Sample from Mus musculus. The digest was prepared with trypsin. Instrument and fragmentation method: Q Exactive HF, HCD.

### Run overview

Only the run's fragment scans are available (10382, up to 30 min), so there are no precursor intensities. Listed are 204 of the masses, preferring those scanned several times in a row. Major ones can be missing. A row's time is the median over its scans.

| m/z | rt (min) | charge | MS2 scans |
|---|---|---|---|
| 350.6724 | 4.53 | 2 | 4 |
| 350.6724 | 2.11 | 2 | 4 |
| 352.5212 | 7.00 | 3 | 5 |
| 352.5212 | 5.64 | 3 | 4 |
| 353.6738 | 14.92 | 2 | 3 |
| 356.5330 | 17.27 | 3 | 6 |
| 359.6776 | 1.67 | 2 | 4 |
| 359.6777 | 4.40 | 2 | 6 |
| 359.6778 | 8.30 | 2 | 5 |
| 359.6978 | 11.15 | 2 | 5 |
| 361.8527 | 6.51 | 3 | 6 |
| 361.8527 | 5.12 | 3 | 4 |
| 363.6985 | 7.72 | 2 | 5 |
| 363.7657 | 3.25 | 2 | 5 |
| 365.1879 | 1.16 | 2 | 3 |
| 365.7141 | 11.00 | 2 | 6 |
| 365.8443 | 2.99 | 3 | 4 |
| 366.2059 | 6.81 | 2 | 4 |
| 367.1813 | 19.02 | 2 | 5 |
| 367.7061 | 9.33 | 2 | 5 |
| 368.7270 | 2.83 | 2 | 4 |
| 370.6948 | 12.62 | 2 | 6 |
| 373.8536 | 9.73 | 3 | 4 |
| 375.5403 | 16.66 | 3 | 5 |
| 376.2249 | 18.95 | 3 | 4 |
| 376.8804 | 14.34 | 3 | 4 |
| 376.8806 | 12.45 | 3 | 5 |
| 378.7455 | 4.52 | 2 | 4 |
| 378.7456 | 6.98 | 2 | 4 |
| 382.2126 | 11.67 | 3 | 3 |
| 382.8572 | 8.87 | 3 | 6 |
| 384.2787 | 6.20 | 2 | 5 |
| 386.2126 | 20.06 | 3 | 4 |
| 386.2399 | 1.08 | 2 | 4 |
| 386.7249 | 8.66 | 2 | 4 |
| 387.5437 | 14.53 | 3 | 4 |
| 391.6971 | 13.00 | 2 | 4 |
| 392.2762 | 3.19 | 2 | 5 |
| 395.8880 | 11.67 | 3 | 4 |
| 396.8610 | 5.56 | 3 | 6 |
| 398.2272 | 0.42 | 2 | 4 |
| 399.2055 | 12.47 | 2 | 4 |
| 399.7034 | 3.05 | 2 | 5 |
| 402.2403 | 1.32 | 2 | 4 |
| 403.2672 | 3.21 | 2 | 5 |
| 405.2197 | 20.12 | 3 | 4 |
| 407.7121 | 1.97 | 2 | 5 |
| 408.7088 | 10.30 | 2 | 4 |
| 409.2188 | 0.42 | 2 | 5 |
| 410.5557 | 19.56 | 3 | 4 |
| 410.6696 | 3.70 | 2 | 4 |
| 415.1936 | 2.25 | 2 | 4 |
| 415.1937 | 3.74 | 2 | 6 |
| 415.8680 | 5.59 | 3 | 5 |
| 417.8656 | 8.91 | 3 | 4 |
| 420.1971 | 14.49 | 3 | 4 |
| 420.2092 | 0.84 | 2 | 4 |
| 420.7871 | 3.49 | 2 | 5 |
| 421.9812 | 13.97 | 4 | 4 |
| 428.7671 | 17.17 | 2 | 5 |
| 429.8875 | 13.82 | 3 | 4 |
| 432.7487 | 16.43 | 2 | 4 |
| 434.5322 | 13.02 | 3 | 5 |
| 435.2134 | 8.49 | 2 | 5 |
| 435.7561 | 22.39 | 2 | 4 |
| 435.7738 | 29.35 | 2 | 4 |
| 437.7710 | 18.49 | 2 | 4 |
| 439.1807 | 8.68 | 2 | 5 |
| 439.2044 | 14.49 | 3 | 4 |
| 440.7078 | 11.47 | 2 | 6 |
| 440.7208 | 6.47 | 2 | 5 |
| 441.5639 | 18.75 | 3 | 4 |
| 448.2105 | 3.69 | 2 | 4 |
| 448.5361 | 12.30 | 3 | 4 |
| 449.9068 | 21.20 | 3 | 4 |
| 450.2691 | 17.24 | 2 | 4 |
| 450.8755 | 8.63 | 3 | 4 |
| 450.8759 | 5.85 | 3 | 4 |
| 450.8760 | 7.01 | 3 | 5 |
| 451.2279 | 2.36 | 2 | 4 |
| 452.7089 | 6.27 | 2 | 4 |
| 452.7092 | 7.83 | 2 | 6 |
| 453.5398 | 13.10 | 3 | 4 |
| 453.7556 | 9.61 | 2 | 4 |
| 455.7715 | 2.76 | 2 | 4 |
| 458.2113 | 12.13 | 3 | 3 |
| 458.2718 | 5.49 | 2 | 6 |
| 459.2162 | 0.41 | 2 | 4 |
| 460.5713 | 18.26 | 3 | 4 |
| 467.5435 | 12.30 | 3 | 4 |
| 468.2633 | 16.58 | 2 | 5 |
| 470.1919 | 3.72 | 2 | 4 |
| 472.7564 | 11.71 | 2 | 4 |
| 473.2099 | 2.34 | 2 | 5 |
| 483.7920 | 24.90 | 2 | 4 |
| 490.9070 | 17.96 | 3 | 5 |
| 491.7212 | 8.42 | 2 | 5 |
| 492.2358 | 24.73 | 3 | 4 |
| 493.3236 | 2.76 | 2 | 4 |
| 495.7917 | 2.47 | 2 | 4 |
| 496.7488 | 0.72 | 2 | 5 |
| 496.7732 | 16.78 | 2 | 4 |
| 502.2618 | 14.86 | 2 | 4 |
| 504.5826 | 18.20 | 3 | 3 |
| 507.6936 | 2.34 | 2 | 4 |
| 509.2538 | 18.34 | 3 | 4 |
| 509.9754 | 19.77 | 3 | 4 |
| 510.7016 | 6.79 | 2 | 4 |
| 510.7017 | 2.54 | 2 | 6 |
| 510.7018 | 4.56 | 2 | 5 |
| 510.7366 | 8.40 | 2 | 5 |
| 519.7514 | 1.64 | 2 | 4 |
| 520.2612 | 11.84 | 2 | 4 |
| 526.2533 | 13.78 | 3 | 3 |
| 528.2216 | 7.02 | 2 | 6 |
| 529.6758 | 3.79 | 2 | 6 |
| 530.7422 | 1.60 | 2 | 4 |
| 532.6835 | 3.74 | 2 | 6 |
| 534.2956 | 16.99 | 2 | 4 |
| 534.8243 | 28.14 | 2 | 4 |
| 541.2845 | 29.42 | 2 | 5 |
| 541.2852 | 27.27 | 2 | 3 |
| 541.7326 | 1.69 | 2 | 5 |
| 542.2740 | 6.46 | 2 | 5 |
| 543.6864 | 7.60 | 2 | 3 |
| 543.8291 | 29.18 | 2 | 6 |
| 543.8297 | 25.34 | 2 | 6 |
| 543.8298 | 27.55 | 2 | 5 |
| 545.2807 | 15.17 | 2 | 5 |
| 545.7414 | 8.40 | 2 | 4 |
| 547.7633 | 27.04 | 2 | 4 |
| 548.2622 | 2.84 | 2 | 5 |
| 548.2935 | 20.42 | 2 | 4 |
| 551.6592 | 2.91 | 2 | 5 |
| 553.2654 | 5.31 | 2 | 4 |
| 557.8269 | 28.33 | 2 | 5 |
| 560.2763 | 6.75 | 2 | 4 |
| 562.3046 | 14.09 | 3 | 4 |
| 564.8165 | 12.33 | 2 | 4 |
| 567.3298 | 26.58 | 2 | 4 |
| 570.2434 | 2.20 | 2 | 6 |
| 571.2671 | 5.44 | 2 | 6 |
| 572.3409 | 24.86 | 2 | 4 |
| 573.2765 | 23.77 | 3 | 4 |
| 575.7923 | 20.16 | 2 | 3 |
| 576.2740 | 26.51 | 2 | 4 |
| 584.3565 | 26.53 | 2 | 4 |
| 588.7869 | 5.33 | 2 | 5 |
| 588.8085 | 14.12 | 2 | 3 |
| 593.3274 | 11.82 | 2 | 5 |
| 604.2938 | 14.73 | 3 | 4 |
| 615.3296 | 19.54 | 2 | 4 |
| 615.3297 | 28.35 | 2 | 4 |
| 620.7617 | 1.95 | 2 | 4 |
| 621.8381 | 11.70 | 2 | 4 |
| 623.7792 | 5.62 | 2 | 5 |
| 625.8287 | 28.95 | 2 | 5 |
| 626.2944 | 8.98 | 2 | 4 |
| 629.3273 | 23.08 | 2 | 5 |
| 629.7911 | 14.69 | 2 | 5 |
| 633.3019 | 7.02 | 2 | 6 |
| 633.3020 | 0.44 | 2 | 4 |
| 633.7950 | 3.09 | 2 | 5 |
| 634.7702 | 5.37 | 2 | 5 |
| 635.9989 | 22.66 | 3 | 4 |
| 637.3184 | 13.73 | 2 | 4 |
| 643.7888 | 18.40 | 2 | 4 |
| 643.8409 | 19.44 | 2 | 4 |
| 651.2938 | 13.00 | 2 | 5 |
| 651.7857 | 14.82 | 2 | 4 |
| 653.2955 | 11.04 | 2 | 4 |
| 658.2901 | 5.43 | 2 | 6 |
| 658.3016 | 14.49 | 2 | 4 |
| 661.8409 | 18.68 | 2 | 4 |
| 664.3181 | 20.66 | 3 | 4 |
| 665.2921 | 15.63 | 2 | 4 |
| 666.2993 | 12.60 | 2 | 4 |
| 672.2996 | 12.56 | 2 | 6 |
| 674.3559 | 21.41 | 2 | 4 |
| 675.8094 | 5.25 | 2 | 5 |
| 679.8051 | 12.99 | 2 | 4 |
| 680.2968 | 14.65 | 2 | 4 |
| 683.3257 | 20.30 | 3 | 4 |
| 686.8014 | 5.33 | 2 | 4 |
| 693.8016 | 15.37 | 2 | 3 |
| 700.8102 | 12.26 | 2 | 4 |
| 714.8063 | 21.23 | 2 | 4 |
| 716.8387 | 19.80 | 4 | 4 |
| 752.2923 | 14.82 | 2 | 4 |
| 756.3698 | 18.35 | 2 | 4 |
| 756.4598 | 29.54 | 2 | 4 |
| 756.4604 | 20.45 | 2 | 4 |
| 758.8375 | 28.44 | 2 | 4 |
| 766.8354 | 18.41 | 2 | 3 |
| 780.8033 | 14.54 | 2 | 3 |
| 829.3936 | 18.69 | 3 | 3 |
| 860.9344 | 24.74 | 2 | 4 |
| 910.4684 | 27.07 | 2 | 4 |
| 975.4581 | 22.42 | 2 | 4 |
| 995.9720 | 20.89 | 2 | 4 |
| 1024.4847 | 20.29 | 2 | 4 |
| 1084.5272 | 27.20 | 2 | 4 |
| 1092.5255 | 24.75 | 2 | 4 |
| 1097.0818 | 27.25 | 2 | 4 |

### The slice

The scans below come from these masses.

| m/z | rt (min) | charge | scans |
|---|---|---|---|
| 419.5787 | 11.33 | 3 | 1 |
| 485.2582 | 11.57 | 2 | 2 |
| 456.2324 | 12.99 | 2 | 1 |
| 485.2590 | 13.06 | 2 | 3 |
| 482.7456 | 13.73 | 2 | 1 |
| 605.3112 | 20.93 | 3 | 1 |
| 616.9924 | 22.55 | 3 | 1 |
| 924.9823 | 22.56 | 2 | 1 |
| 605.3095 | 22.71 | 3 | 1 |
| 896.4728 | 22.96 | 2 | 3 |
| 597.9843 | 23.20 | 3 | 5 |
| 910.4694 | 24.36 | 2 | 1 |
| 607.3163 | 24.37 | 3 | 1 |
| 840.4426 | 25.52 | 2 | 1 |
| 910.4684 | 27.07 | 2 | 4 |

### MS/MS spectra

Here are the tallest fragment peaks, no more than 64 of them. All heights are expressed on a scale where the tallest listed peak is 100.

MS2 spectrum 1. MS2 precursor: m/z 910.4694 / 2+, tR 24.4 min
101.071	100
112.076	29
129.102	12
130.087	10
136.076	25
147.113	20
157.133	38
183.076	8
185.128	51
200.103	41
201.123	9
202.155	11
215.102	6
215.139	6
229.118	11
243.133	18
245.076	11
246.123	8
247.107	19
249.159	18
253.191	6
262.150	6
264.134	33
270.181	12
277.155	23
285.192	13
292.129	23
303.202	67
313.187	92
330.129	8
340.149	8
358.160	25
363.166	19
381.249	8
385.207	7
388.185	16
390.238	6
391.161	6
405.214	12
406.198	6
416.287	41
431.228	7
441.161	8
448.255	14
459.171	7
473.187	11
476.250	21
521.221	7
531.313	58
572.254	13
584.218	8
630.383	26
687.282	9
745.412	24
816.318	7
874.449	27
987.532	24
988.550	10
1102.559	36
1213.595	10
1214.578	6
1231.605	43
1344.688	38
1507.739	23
Likeliest peptide: LAQYLEDLEDVDLK[Formyl]K
Match probability: 90%
Close rivals: n/a
Peak assignments: 101.071 immonium Q | 129.102 y1-H2O | 130.087 y1-NH3 | 136.076 immonium Y | 147.113 y1 | 157.133 a2 | 185.128 b2 | 200.103 int(AQ) | 201.123 int(DL-CO) | 215.102 int(DV) | 215.139 int(LE-CO) | 229.118 int(DL) | 243.133 int(LE) | 245.076 int(ED) | 249.159 int(YL-CO) | 264.134 int(QY-CO) | 270.181 int(LK[Formyl]) | 277.155 int(YL) | 285.192 a3 | 292.129 int(QY) | 303.202 y2 | 313.187 b3 | 330.129 int(DVD) | 340.149 int(LED-H2O) | 358.160 int(LED) | 363.166 int(AQY) | 385.207 int(DLK[Formyl]) | 388.185 int(YLE-H2O) | 405.214 int(QYL) | 406.198 int(YLE) | 416.287 y3 | 448.255 a4 | 459.171 int(EDVD) | 473.187 int(DLED) | 476.250 b4 | 521.221 int(YLED) | 531.313 y4 | 630.383 y5 | 745.412 y6 | 874.449 y7 | 987.532 y8 | 1102.559 y9 | 1213.595 y10-H2O | 1214.578 y10-NH3 | 1231.605 y10 | 1344.688 y11 | 1507.739 y12

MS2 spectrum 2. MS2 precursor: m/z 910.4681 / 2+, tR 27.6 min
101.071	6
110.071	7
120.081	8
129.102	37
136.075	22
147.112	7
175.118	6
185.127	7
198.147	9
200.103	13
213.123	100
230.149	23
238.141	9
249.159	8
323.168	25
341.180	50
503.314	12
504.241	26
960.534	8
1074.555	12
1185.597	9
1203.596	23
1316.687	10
Likeliest peptide: [Formyl]-LAQYLEDLEDVDLKK
Match probability: 85%
Close rivals: other (15%)
Peak assignments: 101.071 immonium Q | 129.102 y1-H2O | 136.075 immonium Y | 147.112 y1 | 185.127 a2 | 200.103 int(AQ) | 213.123 b2 | 323.168 b3-H2O | 341.180 b3 | 503.314 y4 | 504.241 b4 | 1074.555 y9 | 1185.597 y10-H2O | 1203.596 y10 | 1316.687 y11

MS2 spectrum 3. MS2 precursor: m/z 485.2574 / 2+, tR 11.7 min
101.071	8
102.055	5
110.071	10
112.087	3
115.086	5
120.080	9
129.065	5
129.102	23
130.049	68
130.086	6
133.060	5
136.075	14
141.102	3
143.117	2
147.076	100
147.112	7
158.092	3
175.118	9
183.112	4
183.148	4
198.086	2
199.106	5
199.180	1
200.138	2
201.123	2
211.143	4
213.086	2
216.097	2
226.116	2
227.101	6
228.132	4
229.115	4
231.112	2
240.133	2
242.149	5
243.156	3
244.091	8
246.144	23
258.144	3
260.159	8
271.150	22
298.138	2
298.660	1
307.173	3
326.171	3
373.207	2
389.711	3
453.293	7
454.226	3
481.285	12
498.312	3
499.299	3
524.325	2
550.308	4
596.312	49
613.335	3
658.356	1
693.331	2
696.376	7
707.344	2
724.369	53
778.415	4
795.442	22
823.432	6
Likeliest peptide: GGRPLDQVQ
Match probability: 98%
Close rivals: n/a
Peak assignments: 101.071 immonium Q | 112.087 immonium R-NH3 | 129.065 y1-H2O | 130.049 y1-NH3 | 147.076 y1 | 183.148 int(PL-CO) | 211.143 int(PL) | 216.097 int(DQ-CO) | 228.132 y2-H2O | 229.115 y2-NH3 | 243.156 a3 | 244.091 int(DQ) | 246.144 y2 | 271.150 b3 | 298.660 b6++ | 326.171 int(PLD) | 453.293 a5 | 454.226 int(PLDQ) | 481.285 b5 | 596.312 b6 | 696.376 a7 | 707.344 b7-NH3 | 724.369 b7 | 795.442 a8 | 823.432 b8

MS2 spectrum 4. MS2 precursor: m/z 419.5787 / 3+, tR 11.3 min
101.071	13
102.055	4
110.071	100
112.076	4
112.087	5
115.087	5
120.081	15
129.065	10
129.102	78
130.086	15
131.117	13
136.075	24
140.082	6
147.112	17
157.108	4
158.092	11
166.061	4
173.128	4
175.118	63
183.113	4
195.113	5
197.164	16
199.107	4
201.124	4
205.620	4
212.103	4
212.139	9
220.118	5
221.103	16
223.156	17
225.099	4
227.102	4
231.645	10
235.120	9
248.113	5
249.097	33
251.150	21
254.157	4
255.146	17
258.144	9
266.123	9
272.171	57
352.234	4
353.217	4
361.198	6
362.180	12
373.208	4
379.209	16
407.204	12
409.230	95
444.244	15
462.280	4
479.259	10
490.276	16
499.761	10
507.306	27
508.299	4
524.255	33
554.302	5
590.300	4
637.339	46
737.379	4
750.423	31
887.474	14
Likeliest peptide: KLQHLLDHPR
Match probability: 99%
Close rivals: n/a
Peak assignments: 101.071 immonium Q | 110.071 immonium H | 112.087 immonium R-NH3 | 157.108 y1-H2O | 158.092 y1-NH3 | 175.118 y1 | 223.156 int(HL-CO) | 235.120 int(HP) | 251.150 int(HL) | 254.157 b4++ | 255.146 y2-NH3 | 266.123 int(QH) | 272.171 y2 | 352.234 b3-H2O | 353.217 b3-NH3 | 379.209 int(LQH) | 409.230 y3 | 444.244 y7++ | 479.259 int(HLLD) | 490.276 b4-NH3 | 499.761 y8-NH3++ | 507.306 b4 | 524.255 y4 | 637.339 y5 | 750.423 y6 | 887.474 y7

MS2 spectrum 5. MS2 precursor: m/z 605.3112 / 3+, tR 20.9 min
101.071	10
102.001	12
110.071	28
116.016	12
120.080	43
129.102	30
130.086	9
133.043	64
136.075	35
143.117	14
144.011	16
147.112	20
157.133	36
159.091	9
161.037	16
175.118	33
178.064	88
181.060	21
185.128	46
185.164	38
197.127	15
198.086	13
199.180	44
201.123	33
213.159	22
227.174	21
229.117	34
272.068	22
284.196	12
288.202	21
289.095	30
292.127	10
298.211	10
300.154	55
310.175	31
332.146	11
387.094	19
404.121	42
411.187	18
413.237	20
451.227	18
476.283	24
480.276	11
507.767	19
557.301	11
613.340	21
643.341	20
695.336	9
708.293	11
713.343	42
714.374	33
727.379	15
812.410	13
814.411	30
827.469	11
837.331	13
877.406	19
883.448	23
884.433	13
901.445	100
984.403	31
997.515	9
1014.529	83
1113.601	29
Likeliest peptide: C[Carbamidomethyl]QDLALVLSSNHSLTR
Match probability: 99%
Close rivals: n/a
Peak assignments: 101.071 immonium Q | 110.071 immonium H | 133.043 a1 | 157.133 int(LA-CO) | 175.118 y1 | 185.128 int(LA) | 185.164 int(LV-CO) | 201.123 int(LS) | 213.159 int(LV) | 229.117 int(DL) | 272.068 b2-NH3 | 284.196 int(ALV) | 289.095 b2 | 298.211 int(LAL) | 300.154 int(DLA) | 387.094 b3-NH3 | 404.121 b3 | 413.237 int(DLAL) | 451.227 y8++ | 476.283 y4 | 507.767 y9++ | 557.301 y10++ | 613.340 y5 | 713.343 b13++ | 727.379 y6 | 814.411 y7 | 901.445 y8 | 1014.529 y9 | 1113.601 y10

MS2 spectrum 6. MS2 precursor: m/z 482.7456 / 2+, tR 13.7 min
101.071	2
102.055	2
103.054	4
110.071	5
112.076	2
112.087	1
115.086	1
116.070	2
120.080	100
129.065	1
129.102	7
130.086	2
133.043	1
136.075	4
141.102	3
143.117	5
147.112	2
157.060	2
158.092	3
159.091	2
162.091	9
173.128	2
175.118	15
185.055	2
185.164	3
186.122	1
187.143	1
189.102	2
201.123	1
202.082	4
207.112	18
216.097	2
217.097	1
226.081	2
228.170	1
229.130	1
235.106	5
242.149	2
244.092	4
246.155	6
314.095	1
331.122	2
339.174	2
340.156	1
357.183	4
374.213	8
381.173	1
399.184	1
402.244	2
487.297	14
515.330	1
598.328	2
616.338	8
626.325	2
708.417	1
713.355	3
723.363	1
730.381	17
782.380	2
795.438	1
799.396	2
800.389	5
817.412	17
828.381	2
Likeliest peptide: FSNELQAR
Match probability: 99%
Close rivals: n/a
Peak assignments: 101.071 immonium Q | 102.055 immonium E | 112.087 immonium R-NH3 | 120.080 immonium F | 158.092 y1-NH3 | 175.118 y1 | 202.082 int(SN) | 207.112 a2 | 216.097 int(NE-CO) | 217.097 b2-H2O | 226.081 int(NE-H2O) | 229.130 y2-NH3 | 235.106 b2 | 242.149 int(LQ) | 244.092 int(NE) | 246.155 y2 | 331.122 int(SNE) | 357.183 y3-NH3 | 374.213 y3 | 487.297 y4 | 598.328 y5-H2O | 616.338 y5 | 713.355 y6-NH3 | 730.381 y6 | 799.396 y7-H2O | 800.389 y7-NH3 | 817.412 y7

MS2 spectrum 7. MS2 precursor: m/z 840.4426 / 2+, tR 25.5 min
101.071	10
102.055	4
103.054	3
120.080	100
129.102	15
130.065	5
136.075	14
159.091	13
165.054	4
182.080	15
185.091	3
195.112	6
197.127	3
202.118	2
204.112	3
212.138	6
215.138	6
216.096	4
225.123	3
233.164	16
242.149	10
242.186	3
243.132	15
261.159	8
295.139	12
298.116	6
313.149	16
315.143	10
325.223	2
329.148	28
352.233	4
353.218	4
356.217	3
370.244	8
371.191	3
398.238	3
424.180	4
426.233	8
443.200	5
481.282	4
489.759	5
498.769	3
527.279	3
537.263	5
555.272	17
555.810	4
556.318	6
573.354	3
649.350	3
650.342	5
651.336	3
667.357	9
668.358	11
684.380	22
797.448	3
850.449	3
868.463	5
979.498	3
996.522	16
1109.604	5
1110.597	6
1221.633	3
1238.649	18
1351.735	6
Likeliest peptide: KLQWQPSQLELFY
Match probability: 99%
Close rivals: n/a
Peak assignments: 101.071 immonium Q | 102.055 immonium E | 120.080 immonium F | 136.075 immonium Y | 159.091 immonium W | 182.080 y1 | 185.091 int(PS) | 215.138 int(LE-CO) | 216.096 int(SQ) | 225.123 int(LE-H2O) | 233.164 int(LF-CO) | 242.149 int(LQ) | 242.186 b2 | 243.132 int(LE) | 261.159 int(LF) | 295.139 int(QPS-H2O) | 313.149 int(QPS) | 315.143 int(QW) | 329.148 y2 | 352.233 b3-H2O | 353.218 b3-NH3 | 356.217 int(LEL) | 370.244 b3 | 371.191 int(QLE) | 426.233 int(PSQL) | 443.200 int(QWQ) | 489.759 b8-H2O++ | 498.769 b8++ | 555.272 int(PSQLE) | 556.318 b4 | 667.357 b5-NH3 | 668.358 int(PSQLEL) | 684.380 b5 | 850.449 b7-H2O | 868.463 b7 | 979.498 b8-NH3 | 996.522 b8 | 1109.604 b9 | 1238.649 b10 | 1351.735 b11

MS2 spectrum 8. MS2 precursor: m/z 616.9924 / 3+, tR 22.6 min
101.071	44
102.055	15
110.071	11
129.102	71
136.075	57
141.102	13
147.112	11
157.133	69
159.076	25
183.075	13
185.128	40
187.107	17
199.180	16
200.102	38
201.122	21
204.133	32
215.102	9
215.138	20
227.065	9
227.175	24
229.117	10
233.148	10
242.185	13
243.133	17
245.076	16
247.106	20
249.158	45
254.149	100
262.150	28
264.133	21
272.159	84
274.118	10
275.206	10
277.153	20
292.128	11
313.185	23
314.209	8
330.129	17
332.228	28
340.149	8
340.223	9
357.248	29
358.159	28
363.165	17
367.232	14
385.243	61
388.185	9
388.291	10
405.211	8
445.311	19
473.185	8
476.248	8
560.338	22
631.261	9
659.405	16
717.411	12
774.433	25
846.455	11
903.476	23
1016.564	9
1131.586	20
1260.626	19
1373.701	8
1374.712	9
Relative to scan 1, the neutral mass is about 29.03 Da heavier. Shared peaks include scan 1's b2, b3, b4 and y1. Moved by the same mass: that scan's y2 to 332.228, y3 to 445.311, y4 to 560.338, y5 to 659.405, y6 to 774.433.
Likeliest peptide: LAQYLEDLEDVDLK[Carbamidomethyl]K
Match probability: 50%
Close rivals: LAQYLEDLEDVDLKK[Carbamidomethyl] (15%); LAQYLEDLEDVD[Carbamidomethyl]LKK (10%); other (25%)
Peak assignments (first sequence): 101.071 immonium Q | 102.055 immonium E | 129.102 y1-H2O | 136.075 immonium Y | 147.112 y1 | 157.133 a2 | 185.128 b2 | 272.159 y4-NH3++ | 313.185 b3 | 330.129 int(DVD) | 332.228 y2 | 340.149 int(LED-H2O) | 358.159 int(LED) | 363.165 int(AQY) | 405.211 int(QYL) | 445.311 y3 | 473.185 int(DLED) | 476.248 b4 | 560.338 y4 | 659.405 y5 | 774.433 y6 | 903.476 y7 | 1016.564 y8 | 1131.586 y9 | 1260.626 y10 | 1373.701 y11 | 1374.712 y11 iso1

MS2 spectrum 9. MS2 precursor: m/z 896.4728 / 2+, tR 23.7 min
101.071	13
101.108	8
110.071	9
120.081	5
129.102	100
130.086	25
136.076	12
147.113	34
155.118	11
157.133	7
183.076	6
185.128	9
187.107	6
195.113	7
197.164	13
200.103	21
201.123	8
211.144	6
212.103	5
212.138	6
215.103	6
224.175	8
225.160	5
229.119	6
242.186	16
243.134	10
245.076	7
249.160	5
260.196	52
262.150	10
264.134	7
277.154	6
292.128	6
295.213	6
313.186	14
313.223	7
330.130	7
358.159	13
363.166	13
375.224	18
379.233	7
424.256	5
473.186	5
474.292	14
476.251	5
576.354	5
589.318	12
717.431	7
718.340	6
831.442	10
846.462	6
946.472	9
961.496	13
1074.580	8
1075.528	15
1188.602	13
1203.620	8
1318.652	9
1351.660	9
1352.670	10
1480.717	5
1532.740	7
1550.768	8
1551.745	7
Against scan 2, the neutral mass is about 27.99 Da lighter. Shared peaks include scan 2's y1 and y10. Shifted by that mass: that scan's b2 to 185.128, b3 to 313.186, b4 to 476.251.
Likeliest peptide: LAQYLEDLEDVDLKK
Match probability: 95%
Close rivals: n/a
Peak assignments: 101.071 immonium Q | 101.108 immonium K | 129.102 y1-H2O | 130.086 y1-NH3 | 136.076 immonium Y | 147.113 y1 | 157.133 a2 | 185.128 b2 | 313.186 b3 | 330.130 int(DVD) | 358.159 int(LED) | 363.166 int(AQY) | 473.186 int(DLED) | 476.251 b4 | 846.462 y7 | 946.472 b8 | 1074.580 y9 | 1075.528 b9 | 1203.620 y10

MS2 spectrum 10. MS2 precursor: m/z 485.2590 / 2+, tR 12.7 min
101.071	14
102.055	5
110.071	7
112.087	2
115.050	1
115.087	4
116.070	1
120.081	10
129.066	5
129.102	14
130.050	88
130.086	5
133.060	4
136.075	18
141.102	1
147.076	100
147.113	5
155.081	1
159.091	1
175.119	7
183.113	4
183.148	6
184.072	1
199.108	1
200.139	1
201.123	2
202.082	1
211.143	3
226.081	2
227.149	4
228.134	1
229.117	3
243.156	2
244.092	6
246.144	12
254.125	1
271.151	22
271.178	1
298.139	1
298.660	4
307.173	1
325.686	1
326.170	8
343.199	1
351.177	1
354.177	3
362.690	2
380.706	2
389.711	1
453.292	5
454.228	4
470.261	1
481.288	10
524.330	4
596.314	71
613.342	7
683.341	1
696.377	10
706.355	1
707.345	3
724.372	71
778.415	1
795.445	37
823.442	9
The same precursor as scan 3. Recurring here: scan 3's b3, b5, b6, b6++, b7, b8, y1 and y2.
Likeliest peptide: GGRPLDQVQ
Match probability: 99%
Close rivals: n/a
Peak assignments: 101.071 immonium Q | 112.087 immonium R-NH3 | 115.050 b2 | 129.066 y1-H2O | 130.050 y1-NH3 | 147.076 y1 | 183.148 int(PL-CO) | 211.143 int(PL) | 228.134 y2-H2O | 229.117 y2-NH3 | 243.156 a3 | 244.092 int(DQ) | 246.144 y2 | 254.125 b3-NH3 | 271.151 b3 | 298.660 b6++ | 326.170 int(PLD) | 351.177 b4-NH3 | 354.177 b7-NH3++ | 362.690 b7++ | 453.292 a5 | 454.228 int(PLDQ) | 481.288 b5 | 596.314 b6 | 696.377 a7 | 707.345 b7-NH3 | 724.372 b7 | 795.445 a8 | 823.442 b8

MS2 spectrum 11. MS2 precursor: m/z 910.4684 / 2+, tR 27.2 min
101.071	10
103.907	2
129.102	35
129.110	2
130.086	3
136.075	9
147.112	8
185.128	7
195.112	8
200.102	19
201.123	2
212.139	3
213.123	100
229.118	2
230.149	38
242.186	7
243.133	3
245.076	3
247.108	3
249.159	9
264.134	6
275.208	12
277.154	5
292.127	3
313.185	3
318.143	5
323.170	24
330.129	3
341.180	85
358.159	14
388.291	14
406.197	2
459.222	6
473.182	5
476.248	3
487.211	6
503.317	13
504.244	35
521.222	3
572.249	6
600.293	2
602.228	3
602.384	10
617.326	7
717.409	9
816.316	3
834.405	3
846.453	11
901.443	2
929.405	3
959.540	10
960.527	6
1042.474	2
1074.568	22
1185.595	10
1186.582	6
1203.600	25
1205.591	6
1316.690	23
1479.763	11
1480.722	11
The same precursor as scan 2 and at about the same time. The peaks in common include scan 2's b2, b3, b4, y1, y4, y9, y10 and y11.
Likeliest peptide: [Formyl]-LAQYLEDLEDVDLKK
Match probability: 80%
Close rivals: other (20%)
Peak assignments: 101.071 immonium Q | 129.102 y1-H2O | 130.086 y1-NH3 | 136.075 immonium Y | 147.112 y1 | 185.128 a2 | 195.112 b2-H2O | 200.102 int(AQ) | 201.123 int(DL-CO) | 213.123 b2 | 229.118 int(DL) | 242.186 int(LK) | 243.133 int(LE) | 245.076 int(ED) | 249.159 int(YL-CO) | 264.134 int(QY-CO) | 275.208 y2 | 277.154 int(YL) | 292.127 int(QY) | 313.185 a3 | 323.170 b3-H2O | 330.129 int(DVD) | 341.180 b3 | 358.159 int(LED) | 388.291 y3 | 406.197 int(YLE) | 473.182 int(DLED) | 476.248 a4 | 503.317 y4 | 504.244 b4 | 521.222 int(YLED) | 602.384 y5 | 617.326 b5 | 717.409 y6 | 846.453 y7 | 959.540 y8 | 1074.568 y9 | 1185.595 y10-H2O | 1186.582 y10-NH3 | 1203.600 y10 | 1316.690 y11 | 1479.763 y12

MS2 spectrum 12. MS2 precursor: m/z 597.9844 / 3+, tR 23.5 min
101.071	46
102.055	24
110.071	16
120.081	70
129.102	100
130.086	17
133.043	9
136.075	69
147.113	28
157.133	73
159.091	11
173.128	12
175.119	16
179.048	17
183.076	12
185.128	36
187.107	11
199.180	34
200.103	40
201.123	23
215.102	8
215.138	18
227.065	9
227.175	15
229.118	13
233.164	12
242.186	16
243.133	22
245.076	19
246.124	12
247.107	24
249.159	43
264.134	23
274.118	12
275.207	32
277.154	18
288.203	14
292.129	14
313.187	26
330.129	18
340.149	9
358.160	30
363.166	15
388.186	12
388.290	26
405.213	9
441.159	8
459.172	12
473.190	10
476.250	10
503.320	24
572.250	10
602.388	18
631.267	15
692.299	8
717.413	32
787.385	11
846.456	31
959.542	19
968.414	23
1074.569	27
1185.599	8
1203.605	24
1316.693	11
The same neutral mass as scan 9, at another charge and at about the same time. The peaks in common include that scan's b2, b3, b4, y1, y7, y9 and y10.
Likeliest peptide: LAQYLEDLEDVDLKK
Match probability: 99%
Close rivals: n/a
Peak assignments: 101.071 immonium Q | 102.055 immonium E | 129.102 y1-H2O | 130.086 y1-NH3 | 136.075 immonium Y | 147.113 y1 | 157.133 a2 | 185.128 b2 | 275.207 y2 | 313.187 b3 | 330.129 int(DVD) | 340.149 int(LED-H2O) | 358.160 int(LED) | 363.166 int(AQY) | 388.290 y3 | 405.213 int(QYL) | 459.172 int(EDVD) | 473.190 int(DLED) | 476.250 b4 | 503.320 y4 | 602.388 y5 | 717.413 y6 | 846.456 y7 | 959.542 y8 | 1074.569 y9 | 1185.599 y10-H2O | 1203.605 y10 | 1316.693 y11

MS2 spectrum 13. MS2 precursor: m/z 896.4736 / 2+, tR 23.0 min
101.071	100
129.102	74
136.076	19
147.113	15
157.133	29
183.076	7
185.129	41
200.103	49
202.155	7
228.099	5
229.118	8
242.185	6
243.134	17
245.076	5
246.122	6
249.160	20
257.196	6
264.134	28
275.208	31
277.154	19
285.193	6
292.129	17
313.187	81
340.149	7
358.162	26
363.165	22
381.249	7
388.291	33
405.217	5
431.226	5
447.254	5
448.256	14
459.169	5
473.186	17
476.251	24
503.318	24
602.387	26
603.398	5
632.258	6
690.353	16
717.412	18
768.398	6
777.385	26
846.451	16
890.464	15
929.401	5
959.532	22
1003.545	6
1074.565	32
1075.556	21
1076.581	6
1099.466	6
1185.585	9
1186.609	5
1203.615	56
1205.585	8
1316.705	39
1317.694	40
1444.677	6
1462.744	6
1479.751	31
The same neutral mass as scan 12, at another charge. The peaks in common include scan 12's y4, y5, y6, y7, y8, y9, y10 and y11.
Likeliest peptide: LAQYLEDLEDVDLKK
Match probability: 99%
Close rivals: n/a
Peak assignments: 101.071 immonium Q | 129.102 y1-H2O | 136.076 immonium Y | 147.113 y1 | 157.133 a2 | 185.129 b2 | 200.103 int(AQ) | 229.118 int(DL) | 242.185 int(LK) | 243.134 int(LE) | 245.076 int(ED) | 249.160 int(YL-CO) | 257.196 y2-H2O | 264.134 int(QY-CO) | 275.208 y2 | 277.154 int(YL) | 285.193 a3 | 292.129 int(QY) | 313.187 b3 | 340.149 int(LED-H2O) | 358.162 int(LED) | 363.165 int(AQY) | 388.291 y3 | 448.256 a4 | 459.169 int(EDVD) | 473.186 int(DLED) | 476.251 b4 | 503.318 y4 | 602.387 y5 | 717.412 y6 | 846.451 y7 | 959.532 y8 | 1074.565 y9 | 1185.585 y10-H2O | 1203.615 y10 | 1316.705 y11 | 1462.744 y12-NH3 | 1479.751 y12

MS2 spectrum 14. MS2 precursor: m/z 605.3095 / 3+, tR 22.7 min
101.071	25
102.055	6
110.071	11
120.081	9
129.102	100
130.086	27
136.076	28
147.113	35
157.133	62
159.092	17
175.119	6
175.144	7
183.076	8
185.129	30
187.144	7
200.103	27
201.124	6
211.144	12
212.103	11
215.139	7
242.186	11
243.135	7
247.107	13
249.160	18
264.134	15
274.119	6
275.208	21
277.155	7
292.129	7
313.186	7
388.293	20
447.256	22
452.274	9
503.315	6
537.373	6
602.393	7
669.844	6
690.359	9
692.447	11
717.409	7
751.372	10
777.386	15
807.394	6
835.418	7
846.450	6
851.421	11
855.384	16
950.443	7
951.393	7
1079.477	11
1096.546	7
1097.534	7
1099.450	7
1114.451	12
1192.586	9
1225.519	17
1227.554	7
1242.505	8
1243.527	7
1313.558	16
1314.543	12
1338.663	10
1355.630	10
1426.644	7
Compared with scan 13, this peptide measures about 21.97 Da heavier. Recurring here: that scan's b3, y1, y2, y3, y4, y5, y6 and y7. Moved by the same mass: scan 13's y9 to 1096.546, y11 to 1338.663.
Likeliest peptide: LAQYLEDLEDVDLKK and a sodium ion in place of a proton (+21.982 Da), position not fixed by the fragments
Match probability: 90%
Close rivals: n/a
Peak assignments: 101.071 immonium Q | 102.055 immonium E | 129.102 y1-H2O | 130.086 y1-NH3 | 136.076 immonium Y | 147.113 y1 | 157.133 a2 | 185.129 b2 | 275.208 y2 | 313.186 b3 | 388.293 y3 | 503.315 y4 | 602.393 y5 | 669.844 y11++ | 717.409 y6 | 751.372 y12++ | 846.450 y7 | 855.384 b7 | 950.443 b8-H2O | 1096.546 y9 | 1097.534 b9 | 1338.663 y11 | 1426.644 b12

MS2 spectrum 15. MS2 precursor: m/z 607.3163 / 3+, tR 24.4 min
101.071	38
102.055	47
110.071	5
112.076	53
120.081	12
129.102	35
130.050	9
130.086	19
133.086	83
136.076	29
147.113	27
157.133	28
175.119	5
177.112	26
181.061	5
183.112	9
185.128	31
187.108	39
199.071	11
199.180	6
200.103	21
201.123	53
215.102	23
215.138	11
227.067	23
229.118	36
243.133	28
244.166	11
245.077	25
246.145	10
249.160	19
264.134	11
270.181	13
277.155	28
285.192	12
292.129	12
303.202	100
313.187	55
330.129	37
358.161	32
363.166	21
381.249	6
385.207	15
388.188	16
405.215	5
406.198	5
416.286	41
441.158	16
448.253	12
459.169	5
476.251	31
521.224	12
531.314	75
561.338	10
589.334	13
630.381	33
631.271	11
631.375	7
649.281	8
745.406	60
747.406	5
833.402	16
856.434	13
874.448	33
Same neutral mass as scan 1, at another charge and at about the same time. The peaks in common include that scan's b4, y1, y2, y3, y4, y5, y6 and y7.
Likeliest peptide: LAQYLEDLEDVDLK[Formyl]K
Match probability: 90%
Close rivals: n/a
Peak assignments: 101.071 immonium Q | 102.055 immonium E | 129.102 y1-H2O | 130.086 y1-NH3 | 136.076 immonium Y | 147.113 y1 | 157.133 a2 | 185.128 b2 | 285.192 a3 | 303.202 y2 | 313.187 b3 | 330.129 int(DVD) | 358.161 int(LED) | 363.166 int(AQY) | 385.207 int(DLK[Formyl]) | 388.188 int(YLE-H2O) | 405.215 int(QYL) | 406.198 int(YLE) | 416.286 y3 | 448.253 a4 | 459.169 int(EDVD) | 476.251 b4 | 521.224 int(YLED) | 531.314 y4 | 561.338 a5 | 589.334 b5 | 630.381 y5 | 745.406 y6 | 833.402 b7 | 856.434 y7-H2O | 874.448 y7

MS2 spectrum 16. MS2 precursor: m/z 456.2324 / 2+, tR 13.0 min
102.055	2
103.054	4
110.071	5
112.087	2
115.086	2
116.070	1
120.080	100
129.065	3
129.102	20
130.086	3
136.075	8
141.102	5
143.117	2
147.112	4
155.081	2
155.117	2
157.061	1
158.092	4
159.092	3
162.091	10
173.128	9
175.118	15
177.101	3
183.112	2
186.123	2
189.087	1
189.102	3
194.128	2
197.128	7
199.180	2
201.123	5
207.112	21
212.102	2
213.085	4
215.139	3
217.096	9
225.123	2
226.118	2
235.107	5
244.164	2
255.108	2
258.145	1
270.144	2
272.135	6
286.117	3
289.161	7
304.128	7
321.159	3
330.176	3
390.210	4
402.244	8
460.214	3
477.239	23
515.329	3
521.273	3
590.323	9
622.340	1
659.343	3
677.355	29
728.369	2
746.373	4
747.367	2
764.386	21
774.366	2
Likeliest peptide: FSSLSTNR
Match probability: 99%
Close rivals: n/a
Peak assignments: 112.087 immonium R-NH3 | 120.080 immonium F | 158.092 y1-NH3 | 173.128 int(SL-CO) | 175.118 y1 | 183.112 int(SL-H2O) | 189.087 int(ST) | 201.123 int(SL) | 207.112 a2 | 217.096 b2-H2O | 235.107 b2 | 272.135 y2-NH3 | 289.161 y2 | 304.128 b3-H2O | 330.176 y6-H2O++ | 390.210 y3 | 460.214 y4-NH3 | 477.239 y4 | 590.323 y5 | 659.343 y6-H2O | 677.355 y6 | 746.373 y7-H2O | 747.367 y7-NH3 | 764.386 y7

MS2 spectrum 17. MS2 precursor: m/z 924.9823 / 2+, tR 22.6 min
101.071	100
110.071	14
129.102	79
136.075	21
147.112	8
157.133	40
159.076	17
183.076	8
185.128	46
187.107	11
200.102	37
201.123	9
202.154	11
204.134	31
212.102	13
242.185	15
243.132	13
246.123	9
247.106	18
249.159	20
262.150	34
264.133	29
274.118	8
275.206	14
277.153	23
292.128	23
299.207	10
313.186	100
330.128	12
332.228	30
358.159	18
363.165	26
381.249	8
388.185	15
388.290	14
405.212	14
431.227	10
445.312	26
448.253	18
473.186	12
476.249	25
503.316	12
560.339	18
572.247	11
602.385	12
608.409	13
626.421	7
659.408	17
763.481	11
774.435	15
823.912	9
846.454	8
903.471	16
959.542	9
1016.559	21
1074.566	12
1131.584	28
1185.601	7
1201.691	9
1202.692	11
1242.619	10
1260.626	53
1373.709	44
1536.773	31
Likeliest peptide: LAQYLEDLEDVDLK[Carbamidomethyl]K
Match probability: 40%
Close rivals: LAQYLEDLED[Carbamidomethyl]VDLKK (15%); LAQYLEDLEDVD[Carbamidomethyl]LKK (15%); other (30%)
Peak assignments (first sequence): 101.071 immonium Q | 129.102 y1-H2O | 136.075 immonium Y | 147.112 y1 | 157.133 a2 | 185.128 b2 | 200.102 int(AQ) | 243.132 int(LE) | 249.159 int(YL-CO) | 264.133 int(QY-CO) | 277.153 int(YL) | 292.128 int(QY) | 299.207 int(LK[Carbamidomethyl]) | 313.186 b3 | 330.128 int(DVD) | 332.228 y2 | 358.159 int(LED) | 363.165 int(AQY) | 405.212 int(QYL) | 445.312 y3 | 448.253 a4 | 473.186 int(DLED) | 476.249 b4 | 560.339 y4 | 659.408 y5 | 774.435 y6 | 823.912 y13-H2O++ | 903.471 y7 | 1016.559 y8 | 1131.584 y9 | 1242.619 y10-H2O | 1260.626 y10 | 1373.709 y11 | 1536.773 y12

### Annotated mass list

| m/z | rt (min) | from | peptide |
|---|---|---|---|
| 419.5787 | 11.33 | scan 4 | KLQHLLDHPR |
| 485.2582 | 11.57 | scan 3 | GGRPLDQVQ |
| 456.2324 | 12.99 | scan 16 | FSSLSTNR |
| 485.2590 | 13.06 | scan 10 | GGRPLDQVQ |
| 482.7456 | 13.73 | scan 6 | FSNELQAR |
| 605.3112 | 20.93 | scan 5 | C[Carbamidomethyl]QDLALVLSSNHSLTR |
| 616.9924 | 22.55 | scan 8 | LAQYLEDLEDVDLK[Carbamidomethyl]K (uncertain) |
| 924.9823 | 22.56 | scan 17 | LAQYLEDLEDVDLK[Carbamidomethyl]K (only a guess) |
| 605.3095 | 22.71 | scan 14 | LAQYLEDLEDVDLKK and a sodium ion in place of a proton (+21.982 Da), position not fixed by the fragments |
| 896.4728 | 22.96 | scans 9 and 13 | LAQYLEDLEDVDLKK |
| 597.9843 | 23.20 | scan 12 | LAQYLEDLEDVDLKK |
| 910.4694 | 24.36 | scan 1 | LAQYLEDLEDVDLK[Formyl]K |
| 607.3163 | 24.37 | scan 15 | LAQYLEDLEDVDLK[Formyl]K |
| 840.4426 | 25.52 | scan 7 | KLQWQPSQLELFY |
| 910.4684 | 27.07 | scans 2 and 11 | [Formyl]-LAQYLEDLEDVDLKK |